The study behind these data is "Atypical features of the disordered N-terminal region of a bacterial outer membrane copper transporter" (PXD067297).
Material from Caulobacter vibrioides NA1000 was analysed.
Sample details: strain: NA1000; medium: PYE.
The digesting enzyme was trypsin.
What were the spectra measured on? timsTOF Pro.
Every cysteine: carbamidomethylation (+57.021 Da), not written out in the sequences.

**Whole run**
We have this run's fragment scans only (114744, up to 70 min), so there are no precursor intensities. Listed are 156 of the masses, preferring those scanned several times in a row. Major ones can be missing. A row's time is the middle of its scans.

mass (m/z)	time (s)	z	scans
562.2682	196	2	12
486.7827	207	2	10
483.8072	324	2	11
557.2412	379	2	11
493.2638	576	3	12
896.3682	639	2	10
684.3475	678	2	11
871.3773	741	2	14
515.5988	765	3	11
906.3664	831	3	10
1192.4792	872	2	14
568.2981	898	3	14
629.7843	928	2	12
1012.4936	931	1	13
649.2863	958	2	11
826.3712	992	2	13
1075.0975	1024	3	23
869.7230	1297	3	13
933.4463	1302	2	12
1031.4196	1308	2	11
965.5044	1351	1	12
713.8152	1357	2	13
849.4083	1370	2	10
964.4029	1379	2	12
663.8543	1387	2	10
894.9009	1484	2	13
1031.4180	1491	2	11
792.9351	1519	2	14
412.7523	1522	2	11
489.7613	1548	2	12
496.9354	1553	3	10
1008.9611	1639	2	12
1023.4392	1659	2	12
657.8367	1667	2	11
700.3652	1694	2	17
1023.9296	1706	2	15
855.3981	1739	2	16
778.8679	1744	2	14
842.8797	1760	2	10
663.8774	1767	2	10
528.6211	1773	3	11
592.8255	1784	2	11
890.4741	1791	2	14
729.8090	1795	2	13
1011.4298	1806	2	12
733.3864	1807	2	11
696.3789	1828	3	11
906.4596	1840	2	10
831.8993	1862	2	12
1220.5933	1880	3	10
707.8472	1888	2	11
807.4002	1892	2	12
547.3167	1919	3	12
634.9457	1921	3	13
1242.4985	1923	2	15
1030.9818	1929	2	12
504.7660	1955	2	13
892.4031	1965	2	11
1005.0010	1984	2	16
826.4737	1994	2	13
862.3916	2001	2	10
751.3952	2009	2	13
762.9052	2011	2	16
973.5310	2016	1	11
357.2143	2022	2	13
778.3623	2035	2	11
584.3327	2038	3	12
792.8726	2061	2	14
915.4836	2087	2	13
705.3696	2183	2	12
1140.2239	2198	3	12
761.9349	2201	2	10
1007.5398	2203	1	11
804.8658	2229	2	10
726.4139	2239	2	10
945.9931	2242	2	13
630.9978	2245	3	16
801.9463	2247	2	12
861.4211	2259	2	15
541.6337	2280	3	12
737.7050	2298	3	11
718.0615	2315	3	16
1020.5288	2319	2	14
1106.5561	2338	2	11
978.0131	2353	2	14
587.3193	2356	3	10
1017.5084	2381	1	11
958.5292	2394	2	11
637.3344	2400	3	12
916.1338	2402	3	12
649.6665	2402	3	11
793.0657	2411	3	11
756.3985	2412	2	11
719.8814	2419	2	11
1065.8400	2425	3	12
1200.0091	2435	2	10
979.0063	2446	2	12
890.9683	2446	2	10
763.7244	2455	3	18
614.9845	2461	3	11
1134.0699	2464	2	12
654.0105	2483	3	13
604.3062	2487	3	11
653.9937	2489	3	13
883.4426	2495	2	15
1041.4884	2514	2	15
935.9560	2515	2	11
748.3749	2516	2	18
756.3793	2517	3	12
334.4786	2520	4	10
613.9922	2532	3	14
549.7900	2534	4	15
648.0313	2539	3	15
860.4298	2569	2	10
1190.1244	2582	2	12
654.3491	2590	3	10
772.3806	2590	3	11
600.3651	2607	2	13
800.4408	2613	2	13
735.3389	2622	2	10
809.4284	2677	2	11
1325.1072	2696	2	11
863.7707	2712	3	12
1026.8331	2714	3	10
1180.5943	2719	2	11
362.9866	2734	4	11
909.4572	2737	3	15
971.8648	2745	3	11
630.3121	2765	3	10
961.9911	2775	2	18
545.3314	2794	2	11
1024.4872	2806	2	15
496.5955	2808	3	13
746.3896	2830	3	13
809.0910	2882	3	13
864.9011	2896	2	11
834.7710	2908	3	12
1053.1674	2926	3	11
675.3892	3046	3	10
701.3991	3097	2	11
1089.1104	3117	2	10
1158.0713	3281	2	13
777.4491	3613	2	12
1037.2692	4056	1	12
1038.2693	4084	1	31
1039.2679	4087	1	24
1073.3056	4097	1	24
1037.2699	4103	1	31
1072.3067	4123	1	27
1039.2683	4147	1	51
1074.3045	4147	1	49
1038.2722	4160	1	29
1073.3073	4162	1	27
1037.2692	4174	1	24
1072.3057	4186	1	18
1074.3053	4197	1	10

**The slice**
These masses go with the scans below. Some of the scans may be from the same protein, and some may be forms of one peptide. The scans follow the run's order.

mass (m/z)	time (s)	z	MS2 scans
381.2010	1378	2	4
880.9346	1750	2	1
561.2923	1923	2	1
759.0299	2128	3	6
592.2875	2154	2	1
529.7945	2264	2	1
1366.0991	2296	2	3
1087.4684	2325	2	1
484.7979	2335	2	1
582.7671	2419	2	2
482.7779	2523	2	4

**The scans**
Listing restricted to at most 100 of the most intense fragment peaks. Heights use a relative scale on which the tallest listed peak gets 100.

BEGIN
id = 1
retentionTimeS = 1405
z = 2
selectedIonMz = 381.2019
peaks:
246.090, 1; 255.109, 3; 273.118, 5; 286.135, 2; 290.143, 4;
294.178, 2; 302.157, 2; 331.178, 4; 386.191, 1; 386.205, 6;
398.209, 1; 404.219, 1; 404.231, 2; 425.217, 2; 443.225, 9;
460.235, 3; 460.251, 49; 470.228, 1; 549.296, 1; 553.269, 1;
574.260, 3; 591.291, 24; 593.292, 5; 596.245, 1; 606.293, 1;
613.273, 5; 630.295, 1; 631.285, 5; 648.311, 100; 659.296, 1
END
Sequences that fit:
1. LGMGLDR [confident, 99%]
Protein: Outer membrane lipoprotein (CCNA_03806, A0A0H3CCK7)
Peak annotations:
246.09 GMG internal
273.12 y2-17
290.14 y2
302.16 b3
386.21 y3-17
443.23 y4-17
460.25 y4
574.26 y5-17
591.29 y5
630.30 y6-18
631.29 y6-17
648.31 y6

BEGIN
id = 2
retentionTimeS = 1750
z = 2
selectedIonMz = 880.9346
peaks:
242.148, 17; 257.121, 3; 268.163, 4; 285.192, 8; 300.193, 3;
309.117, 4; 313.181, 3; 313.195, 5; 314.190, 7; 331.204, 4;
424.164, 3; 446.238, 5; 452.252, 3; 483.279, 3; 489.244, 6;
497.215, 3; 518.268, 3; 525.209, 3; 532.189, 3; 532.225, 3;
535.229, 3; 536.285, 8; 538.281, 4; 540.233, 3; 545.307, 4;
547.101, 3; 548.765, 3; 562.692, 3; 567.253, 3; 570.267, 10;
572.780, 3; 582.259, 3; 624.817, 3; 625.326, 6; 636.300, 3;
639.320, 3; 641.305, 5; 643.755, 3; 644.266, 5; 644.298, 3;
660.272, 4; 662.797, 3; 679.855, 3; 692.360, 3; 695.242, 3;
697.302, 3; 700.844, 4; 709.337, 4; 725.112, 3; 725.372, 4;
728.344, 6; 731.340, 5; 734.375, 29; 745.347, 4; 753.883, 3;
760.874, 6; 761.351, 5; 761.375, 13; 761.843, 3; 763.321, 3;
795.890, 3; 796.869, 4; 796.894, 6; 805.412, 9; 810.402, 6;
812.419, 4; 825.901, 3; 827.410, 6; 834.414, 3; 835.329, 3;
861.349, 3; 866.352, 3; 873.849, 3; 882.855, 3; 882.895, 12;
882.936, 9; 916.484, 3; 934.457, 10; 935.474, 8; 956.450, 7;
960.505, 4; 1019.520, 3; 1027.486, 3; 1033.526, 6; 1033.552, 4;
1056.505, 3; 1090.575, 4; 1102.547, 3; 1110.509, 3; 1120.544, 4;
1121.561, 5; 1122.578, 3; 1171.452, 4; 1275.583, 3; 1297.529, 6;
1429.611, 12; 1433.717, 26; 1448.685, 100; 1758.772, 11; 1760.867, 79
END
Sequences that fit:
1. AVAAPCASVEAPTPYTR [confident, 99%]
Protein: Tryptophan halogenase (CCNA_02896, A0A0H3CBS9)
Peak annotations:
242.15 b3
518.27 y4-18
536.29 y4
570.27 b6
641.31 b7
644.27 PCASVE internal
728.34 b8
734.38 y6
795.89 y15^2
805.41 y7
827.41 b9
934.46 y8
956.45 b10
1027.49 b11
1033.53 y9
1102.55 y10-18
1120.54 y10
1448.69 y13
1760.87 p

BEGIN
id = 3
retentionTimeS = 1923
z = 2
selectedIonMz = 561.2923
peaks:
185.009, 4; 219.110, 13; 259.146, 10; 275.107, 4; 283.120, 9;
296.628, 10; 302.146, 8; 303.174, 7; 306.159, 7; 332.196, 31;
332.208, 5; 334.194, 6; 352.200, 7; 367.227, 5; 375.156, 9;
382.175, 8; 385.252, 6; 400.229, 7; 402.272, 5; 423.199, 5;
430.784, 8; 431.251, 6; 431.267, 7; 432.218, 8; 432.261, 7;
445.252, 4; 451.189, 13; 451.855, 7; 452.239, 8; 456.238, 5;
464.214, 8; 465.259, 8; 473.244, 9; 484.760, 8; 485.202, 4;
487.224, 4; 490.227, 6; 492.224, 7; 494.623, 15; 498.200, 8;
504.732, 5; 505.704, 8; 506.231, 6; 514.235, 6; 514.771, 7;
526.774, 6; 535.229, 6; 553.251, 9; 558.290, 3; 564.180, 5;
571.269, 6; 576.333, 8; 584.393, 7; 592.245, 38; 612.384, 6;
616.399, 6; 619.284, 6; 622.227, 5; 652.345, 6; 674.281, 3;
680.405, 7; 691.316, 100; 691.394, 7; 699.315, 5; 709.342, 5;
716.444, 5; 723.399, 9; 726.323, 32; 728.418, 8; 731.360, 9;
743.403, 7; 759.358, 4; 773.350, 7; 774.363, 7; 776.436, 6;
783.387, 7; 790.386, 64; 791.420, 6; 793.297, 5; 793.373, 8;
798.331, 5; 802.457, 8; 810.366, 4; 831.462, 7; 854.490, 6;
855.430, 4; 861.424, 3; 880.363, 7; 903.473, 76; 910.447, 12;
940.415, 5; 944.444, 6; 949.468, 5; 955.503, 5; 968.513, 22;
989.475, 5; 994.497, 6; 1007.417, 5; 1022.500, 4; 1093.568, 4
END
Sequences that fit:
1. AFLVVCEQR [confident, 99%]
Protein: Transcriptional regulator CztR (cztR, A0A0H3CDL3)
Peak annotations:
219.11 b2
296.63 y4^2
303.17 y2
332.20 b3
431.27 b4
432.22 y3
452.24 y7^2
592.25 y4
674.28 y5-17
691.32 y5
773.35 y6-17
790.39 y6
903.47 y7

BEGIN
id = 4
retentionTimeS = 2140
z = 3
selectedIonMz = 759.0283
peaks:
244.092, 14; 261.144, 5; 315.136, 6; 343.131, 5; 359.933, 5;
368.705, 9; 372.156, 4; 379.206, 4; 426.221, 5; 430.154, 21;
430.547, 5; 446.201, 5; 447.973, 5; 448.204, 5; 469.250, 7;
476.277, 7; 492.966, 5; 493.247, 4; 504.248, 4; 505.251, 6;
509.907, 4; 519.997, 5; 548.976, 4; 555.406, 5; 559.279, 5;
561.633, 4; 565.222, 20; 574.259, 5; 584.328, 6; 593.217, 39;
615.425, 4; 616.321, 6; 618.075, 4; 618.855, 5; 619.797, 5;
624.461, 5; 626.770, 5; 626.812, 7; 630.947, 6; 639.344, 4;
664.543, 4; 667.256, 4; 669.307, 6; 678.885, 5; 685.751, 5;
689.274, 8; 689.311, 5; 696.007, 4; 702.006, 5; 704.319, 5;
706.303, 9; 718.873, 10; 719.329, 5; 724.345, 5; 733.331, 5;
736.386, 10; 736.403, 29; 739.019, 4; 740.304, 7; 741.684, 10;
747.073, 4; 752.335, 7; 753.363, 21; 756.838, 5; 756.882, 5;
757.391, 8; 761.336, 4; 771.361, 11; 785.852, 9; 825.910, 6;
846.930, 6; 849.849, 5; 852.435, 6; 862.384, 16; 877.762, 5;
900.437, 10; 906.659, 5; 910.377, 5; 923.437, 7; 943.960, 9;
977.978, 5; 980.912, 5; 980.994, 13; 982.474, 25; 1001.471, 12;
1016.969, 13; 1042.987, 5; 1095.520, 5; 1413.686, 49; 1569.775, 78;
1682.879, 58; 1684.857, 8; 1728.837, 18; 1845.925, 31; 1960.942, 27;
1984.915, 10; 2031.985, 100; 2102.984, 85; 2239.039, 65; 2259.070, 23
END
Sequences that fit:
1. ATTDSAYEALKDASDPYVTTR [confident, 99%]
Protein: Outer membrane lipoprotein (CCNA_03806, A0A0H3CCK7)
Peak annotations:
368.71 y6^2
426.22 y7^2
476.28 y4
505.25 y9^2
626.81 y11^2
639.34 y5
669.31 b13^2
704.32 b14-17^2
718.87 y13^2
736.40 y6
753.36 p-17^3
761.34 b15-18^2
900.44 y16^2
910.38 b9
943.96 y17^2
1001.47 y18^2
1042.99 y19-18^2
1728.84 y15
1984.92 y18-17
2102.98 y19
Likely co-fragmented peptide: DQADYIGVPEAGPFKPDHYR, 3+, precursor 759.03. Ions: b2 244.09, b4 430.15, b5 593.22, b6 706.30, y12 1413.69, y14 1569.78, y16 1845.93, y17 1960.94, y18 2031.99

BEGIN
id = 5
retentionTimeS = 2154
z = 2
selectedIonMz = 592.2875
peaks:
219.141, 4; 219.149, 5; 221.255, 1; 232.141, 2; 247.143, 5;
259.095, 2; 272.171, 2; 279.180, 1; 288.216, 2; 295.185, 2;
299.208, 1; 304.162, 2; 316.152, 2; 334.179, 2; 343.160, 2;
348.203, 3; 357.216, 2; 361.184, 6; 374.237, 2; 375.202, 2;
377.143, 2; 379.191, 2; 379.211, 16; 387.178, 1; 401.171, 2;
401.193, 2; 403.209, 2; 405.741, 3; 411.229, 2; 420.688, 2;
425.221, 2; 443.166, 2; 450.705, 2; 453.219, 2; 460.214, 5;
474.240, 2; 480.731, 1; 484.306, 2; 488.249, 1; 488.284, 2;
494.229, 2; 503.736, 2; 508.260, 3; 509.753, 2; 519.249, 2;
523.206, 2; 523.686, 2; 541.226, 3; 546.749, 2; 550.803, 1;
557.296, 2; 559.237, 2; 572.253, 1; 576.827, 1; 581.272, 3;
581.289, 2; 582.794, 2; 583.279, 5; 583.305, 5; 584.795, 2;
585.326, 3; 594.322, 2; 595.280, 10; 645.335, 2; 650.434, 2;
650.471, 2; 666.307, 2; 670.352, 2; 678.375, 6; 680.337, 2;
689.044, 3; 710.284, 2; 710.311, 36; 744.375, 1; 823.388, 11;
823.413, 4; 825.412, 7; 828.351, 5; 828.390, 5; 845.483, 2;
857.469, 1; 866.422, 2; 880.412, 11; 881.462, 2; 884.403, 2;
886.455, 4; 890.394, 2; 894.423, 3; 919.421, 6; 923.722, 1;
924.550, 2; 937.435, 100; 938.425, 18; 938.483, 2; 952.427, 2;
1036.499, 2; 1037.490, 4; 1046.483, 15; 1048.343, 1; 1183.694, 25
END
Sequences that fit:
1. FVGGLDTDFGR [confident, 99%]
Protein: Outer membrane lipoprotein (CCNA_03806, A0A0H3CCK7)
Peak annotations:
219.15 a2
232.14 y2
247.14 b2
304.16 b3
343.16 GGLD internal
361.18 b4
379.21 y3
460.21 y9-18^2
494.23 y4
509.75 y10-18^2
583.28 p-18^2
595.28 y5
710.31 y6
823.39 y7
880.41 y8
919.42 y9-18
937.44 y9
952.43 b9
1036.50 y10

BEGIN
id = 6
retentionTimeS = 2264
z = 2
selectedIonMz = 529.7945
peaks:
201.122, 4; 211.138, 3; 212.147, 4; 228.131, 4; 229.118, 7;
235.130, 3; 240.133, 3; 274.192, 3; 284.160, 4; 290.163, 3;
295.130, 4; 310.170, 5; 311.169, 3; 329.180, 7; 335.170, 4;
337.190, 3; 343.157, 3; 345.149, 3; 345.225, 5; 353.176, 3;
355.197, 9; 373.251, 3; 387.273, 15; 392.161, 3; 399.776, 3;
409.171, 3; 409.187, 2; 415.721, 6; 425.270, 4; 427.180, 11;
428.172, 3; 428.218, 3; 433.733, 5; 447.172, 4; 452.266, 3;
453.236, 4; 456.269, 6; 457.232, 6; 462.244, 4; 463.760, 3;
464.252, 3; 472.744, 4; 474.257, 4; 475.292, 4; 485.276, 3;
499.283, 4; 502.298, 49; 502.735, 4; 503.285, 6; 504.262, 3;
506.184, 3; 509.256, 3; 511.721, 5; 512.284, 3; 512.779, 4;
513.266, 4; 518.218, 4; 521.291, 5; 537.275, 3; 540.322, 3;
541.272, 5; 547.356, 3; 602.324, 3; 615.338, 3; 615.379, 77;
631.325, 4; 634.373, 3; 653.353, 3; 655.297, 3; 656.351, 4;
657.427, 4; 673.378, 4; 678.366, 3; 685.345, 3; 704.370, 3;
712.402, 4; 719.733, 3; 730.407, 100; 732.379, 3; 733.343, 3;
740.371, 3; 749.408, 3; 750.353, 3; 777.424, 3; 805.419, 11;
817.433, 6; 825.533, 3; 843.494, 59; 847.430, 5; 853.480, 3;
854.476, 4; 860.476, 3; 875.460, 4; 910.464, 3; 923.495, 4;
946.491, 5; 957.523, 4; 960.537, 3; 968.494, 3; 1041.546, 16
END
Sequences that fit:
1. TNLDLDLVR [confident, 99%]
Protein: Transcriptional regulator CztR (cztR, A0A0H3CDL3)
Peak annotations:
201.12 LD-28 internal
229.12 LD internal
274.19 y2
311.17 b3-18
329.18 b3
387.27 y3
427.18 b4-17
457.23 LDLD internal
485.28 y4-17
502.30 y4
521.29 p-17^2
615.38 y5
655.30 b6-17
712.40 y6-18
730.41 y6
843.49 y7
957.52 y8

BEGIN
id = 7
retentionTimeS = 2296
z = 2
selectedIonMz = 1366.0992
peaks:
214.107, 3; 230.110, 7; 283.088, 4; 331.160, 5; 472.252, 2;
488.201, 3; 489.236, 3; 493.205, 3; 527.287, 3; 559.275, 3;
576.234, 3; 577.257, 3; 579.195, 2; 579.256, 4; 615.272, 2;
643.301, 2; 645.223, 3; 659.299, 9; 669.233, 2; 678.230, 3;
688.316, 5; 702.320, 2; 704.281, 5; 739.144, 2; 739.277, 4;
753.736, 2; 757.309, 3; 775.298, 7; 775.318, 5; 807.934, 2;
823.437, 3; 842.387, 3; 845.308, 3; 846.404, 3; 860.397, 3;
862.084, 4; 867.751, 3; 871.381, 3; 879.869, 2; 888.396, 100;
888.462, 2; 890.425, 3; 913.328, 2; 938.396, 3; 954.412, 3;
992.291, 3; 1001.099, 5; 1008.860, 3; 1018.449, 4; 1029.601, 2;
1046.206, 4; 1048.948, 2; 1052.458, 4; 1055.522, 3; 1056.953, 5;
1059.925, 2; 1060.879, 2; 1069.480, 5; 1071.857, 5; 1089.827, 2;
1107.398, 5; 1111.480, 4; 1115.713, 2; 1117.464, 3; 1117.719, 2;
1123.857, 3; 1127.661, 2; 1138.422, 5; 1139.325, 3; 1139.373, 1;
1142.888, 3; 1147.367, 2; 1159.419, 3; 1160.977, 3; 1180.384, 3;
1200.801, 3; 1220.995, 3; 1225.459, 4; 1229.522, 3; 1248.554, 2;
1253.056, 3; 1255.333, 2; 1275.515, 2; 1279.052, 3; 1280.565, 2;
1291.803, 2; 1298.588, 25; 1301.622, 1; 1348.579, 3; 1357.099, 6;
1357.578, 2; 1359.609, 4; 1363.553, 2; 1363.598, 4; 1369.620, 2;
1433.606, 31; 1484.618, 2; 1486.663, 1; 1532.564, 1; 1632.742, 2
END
Sequences that fit:
1. EATGESEALPDFDAPPSEPNTSSATPN [fairly confident, 90%]
Protein: Outer membrane lipoprotein (CCNA_03806, A0A0H3CCK7)
Peak annotations:
230.11 y2
331.16 y3
488.20 b5
489.24 y5
659.30 y7-18
704.28 b7
757.31 b8-18
775.32 b8
860.40 a9
871.38 y9-17
888.40 b9
1229.52 b12-18
1280.57 y13-18
1298.59 y13
1357.10 p-18^2
1357.58 p-17^2
1369.62 y14
1433.61 b14

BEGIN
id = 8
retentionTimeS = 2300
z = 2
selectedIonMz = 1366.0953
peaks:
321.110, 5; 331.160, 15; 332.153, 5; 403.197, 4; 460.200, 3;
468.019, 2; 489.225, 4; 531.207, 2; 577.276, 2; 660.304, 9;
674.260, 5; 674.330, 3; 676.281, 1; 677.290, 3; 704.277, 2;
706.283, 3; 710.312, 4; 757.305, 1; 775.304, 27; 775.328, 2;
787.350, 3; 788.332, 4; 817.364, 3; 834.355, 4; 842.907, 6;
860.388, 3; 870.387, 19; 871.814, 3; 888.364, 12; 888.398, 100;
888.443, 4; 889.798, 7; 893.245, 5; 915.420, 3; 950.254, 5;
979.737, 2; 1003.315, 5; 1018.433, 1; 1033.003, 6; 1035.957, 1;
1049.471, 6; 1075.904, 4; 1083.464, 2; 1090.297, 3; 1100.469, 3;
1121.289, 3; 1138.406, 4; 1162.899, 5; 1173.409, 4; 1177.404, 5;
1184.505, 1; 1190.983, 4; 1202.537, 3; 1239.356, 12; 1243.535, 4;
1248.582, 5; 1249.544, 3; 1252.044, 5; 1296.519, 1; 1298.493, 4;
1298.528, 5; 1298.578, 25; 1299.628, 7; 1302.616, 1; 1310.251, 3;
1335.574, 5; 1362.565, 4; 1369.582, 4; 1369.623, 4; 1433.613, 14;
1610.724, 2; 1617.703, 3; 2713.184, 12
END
Same precursor as scan 7 and at about the same time. Recurring here: scan 7's b7, b8, b9, b14, y3, y5, y13 and y14.
Sequences that fit:
1. EATGESEALPDFDAPPSEPNTSSATPN [fairly confident, 90%]
Protein: Outer membrane lipoprotein (CCNA_03806, A0A0H3CCK7)
Peak annotations:
331.16 y3
489.23 y5
676.28 a7
704.28 b7
757.31 b8-18
775.30 b8
870.39 b9-18
888.40 b9
1100.47 b11
1184.51 y12-17
1298.58 y13
1362.57 b13
1369.62 y14
1433.61 b14

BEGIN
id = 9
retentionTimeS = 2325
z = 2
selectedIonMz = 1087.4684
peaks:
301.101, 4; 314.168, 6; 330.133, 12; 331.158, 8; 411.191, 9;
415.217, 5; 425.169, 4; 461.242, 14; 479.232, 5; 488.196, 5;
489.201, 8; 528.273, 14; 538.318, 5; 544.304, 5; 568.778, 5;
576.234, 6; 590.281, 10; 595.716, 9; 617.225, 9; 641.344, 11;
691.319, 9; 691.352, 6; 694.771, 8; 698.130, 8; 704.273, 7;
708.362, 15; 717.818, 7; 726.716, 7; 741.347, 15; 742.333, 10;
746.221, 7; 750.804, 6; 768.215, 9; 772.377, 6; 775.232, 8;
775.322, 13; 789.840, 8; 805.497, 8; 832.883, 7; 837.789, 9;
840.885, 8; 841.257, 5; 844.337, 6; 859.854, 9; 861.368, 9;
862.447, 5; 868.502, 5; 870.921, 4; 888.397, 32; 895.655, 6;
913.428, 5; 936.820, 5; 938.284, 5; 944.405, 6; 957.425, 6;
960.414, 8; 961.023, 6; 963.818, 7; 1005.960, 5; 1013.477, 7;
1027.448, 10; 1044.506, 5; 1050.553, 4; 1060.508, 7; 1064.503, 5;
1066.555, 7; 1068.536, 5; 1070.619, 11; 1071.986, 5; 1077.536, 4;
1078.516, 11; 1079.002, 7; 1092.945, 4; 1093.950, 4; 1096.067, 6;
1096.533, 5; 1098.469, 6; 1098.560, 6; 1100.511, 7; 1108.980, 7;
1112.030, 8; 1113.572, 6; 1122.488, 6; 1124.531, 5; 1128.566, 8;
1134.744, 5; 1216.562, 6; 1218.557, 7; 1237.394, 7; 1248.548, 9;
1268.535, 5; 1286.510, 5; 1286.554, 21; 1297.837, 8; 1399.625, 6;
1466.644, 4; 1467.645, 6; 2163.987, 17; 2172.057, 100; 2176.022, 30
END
Relative to scan 8, the neutral mass is about 557.25 Da lighter. Shared peaks include that scan's b7, b8 and b9.
Sequences that fit:
1. EATGESEALPDFDAPPSEPNT [fairly confident, 85%]
2. anything else [doubtful, 15%]
Protein: Outer membrane lipoprotein (CCNA_03806, A0A0H3CCK7)
Peak annotations:
331.16 y3
488.20 b5
704.27 b7
741.35 y7
775.32 b8
888.40 b9
1268.54 y12-18
1286.55 y12
1399.63 y13

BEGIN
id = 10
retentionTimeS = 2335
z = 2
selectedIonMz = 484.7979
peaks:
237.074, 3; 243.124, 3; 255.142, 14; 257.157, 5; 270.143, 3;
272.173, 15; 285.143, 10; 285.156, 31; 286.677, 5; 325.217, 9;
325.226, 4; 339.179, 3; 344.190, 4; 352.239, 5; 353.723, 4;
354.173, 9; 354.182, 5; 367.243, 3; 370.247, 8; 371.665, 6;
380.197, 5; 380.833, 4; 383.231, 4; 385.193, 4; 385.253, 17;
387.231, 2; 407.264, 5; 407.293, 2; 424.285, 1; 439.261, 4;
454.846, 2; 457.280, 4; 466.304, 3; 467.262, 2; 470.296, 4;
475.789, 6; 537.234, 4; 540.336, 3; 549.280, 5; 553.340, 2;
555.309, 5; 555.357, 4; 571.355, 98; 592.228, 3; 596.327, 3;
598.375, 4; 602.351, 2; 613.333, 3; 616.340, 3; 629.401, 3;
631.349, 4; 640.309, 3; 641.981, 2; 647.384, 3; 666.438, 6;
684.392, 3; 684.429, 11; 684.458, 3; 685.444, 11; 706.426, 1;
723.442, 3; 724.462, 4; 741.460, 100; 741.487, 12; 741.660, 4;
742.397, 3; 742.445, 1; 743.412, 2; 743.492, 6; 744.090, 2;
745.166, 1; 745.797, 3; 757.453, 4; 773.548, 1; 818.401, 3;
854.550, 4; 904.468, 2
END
Sequences that fit:
1. GGLGLSVLPR [confident, 99%]
Protein: Transcriptional regulator CztR (cztR, A0A0H3CDL3)
Peak annotations:
255.14 y2-17
272.17 y2
285.16 b4
367.24 y3-18
385.25 y3
467.26 b6-18
475.79 p-18^2
553.34 y5-18
571.36 y5
666.44 y6-18
684.43 y6
723.44 y7-18
741.46 y7
854.55 y8

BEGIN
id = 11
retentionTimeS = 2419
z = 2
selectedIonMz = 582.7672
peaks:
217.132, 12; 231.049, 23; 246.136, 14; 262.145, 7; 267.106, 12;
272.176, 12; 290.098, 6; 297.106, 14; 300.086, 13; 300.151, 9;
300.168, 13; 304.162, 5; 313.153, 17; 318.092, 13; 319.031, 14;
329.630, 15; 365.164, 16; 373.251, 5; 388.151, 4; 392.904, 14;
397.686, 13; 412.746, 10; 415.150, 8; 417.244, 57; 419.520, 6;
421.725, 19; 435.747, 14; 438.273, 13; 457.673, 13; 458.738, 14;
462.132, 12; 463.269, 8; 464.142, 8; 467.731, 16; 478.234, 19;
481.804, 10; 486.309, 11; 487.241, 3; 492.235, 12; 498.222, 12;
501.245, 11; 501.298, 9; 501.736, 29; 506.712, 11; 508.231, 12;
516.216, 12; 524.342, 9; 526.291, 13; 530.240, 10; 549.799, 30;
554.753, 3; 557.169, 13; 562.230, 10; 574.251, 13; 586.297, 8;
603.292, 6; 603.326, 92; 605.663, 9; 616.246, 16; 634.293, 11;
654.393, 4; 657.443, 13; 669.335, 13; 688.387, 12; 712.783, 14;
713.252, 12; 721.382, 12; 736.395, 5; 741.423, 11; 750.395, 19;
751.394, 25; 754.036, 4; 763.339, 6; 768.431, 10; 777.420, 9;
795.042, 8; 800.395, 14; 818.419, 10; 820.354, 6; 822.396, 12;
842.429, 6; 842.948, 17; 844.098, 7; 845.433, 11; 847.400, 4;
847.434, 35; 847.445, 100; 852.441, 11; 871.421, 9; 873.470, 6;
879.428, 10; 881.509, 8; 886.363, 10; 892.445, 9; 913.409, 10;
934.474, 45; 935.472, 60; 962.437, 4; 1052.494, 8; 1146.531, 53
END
Sequences that fit:
1. DDSPFWIER [confident, 99%]
Protein: Tryptophan halogenase (CCNA_02896, A0A0H3CBS9)
Peak annotations:
290.10 a3
300.09 b3-18
304.16 y2
318.09 b3
415.15 b4
417.24 y3
458.74 y7-18^2
574.25 p-17^2
586.30 y4-17
603.33 y4
750.40 y5
847.45 y6
934.47 y7

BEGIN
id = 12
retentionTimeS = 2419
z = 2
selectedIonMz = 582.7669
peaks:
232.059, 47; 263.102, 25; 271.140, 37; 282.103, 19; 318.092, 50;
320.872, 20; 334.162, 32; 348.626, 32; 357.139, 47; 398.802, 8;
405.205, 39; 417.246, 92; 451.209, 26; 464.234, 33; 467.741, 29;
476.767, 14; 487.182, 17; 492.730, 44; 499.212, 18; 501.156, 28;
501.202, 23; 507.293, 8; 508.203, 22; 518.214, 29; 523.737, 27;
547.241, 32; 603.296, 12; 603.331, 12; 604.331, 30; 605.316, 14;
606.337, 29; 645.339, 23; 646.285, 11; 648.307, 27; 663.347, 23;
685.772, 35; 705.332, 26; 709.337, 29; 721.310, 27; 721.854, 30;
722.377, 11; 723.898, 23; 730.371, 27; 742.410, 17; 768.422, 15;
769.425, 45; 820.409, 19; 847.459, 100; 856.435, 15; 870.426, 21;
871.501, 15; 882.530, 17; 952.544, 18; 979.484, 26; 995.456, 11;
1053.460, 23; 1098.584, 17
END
The same precursor as scan 11 and at about the same time. The peaks in common include that scan's b3, y3, y4 and y6.
Sequences that fit:
1. DDSPFWIER [fairly confident, 95%]
Protein: Tryptophan halogenase (CCNA_02896, A0A0H3CBS9)
Peak annotations:
318.09 b3
417.25 y3
467.74 y7^2
603.33 y4
847.46 y6

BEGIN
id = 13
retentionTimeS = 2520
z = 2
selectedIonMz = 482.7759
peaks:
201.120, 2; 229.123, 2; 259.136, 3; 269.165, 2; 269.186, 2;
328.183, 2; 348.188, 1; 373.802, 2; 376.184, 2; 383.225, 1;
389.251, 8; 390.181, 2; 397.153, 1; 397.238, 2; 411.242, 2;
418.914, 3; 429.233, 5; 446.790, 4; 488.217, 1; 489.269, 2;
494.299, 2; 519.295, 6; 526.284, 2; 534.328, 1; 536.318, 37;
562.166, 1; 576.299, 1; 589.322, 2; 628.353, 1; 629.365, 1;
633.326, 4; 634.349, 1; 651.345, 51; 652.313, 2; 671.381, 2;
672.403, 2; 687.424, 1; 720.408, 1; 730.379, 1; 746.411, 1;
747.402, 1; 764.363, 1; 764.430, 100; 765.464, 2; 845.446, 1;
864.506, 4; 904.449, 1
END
Sequences that fit:
1. TVLDFITR [confident, 99%]
Protein: Undecaprenyl-diphosphatase (uppP, B8H6C3)
Peak annotations:
201.12 b2
259.14 y2-17
376.18 LDF internal
389.25 y3
429.23 b4
489.27 LDFI internal
519.30 y4-17
536.32 y4
576.30 b5
633.33 y5-18
651.35 y5
671.38 b6-18
746.41 y6-18
747.40 y6-17
764.43 y6

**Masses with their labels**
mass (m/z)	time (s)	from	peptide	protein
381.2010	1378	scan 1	LGMGLDR	Outer membrane lipoprotein (A0A0H3CCK7)
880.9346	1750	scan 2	AVAAPCASVEAPTPYTR	Tryptophan halogenase (A0A0H3CBS9)
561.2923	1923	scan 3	AFLVVCEQR	cztR
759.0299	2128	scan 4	ATTDSAYEALKDASDPYVTTR	Outer membrane lipoprotein (A0A0H3CCK7)
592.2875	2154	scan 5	FVGGLDTDFGR	Outer membrane lipoprotein (A0A0H3CCK7)
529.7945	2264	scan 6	TNLDLDLVR	cztR
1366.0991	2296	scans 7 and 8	EATGESEALPDFDAPPSEPNTSSATPN	Outer membrane lipoprotein (A0A0H3CCK7)
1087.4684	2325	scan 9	EATGESEALPDFDAPPSEPNT	Outer membrane lipoprotein (A0A0H3CCK7)
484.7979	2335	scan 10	GGLGLSVLPR	cztR
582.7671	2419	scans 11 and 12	DDSPFWIER	Tryptophan halogenase (A0A0H3CBS9)
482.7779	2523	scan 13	TVLDFITR	uppP

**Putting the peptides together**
- Scans 1, 4, 5, 7, 8 and 9: 5 peptides of Outer membrane lipoprotein (CCNA_03806, A0A0H3CCK7). These scans cover residues 74-80, 204-214, 226-246 and 259-285 of its 286 residues.
- Scans 2, 11 and 12: 2 peptides of Tryptophan halogenase (CCNA_02896, A0A0H3CBS9). These scans cover residues 244-260 and 398-406 of its 502 residues.
- Scans 3, 6 and 10: 3 peptides of Transcriptional regulator CztR (cztR, A0A0H3CDL3). These scans cover residues 5-22 and 228-237 of its 301 residues.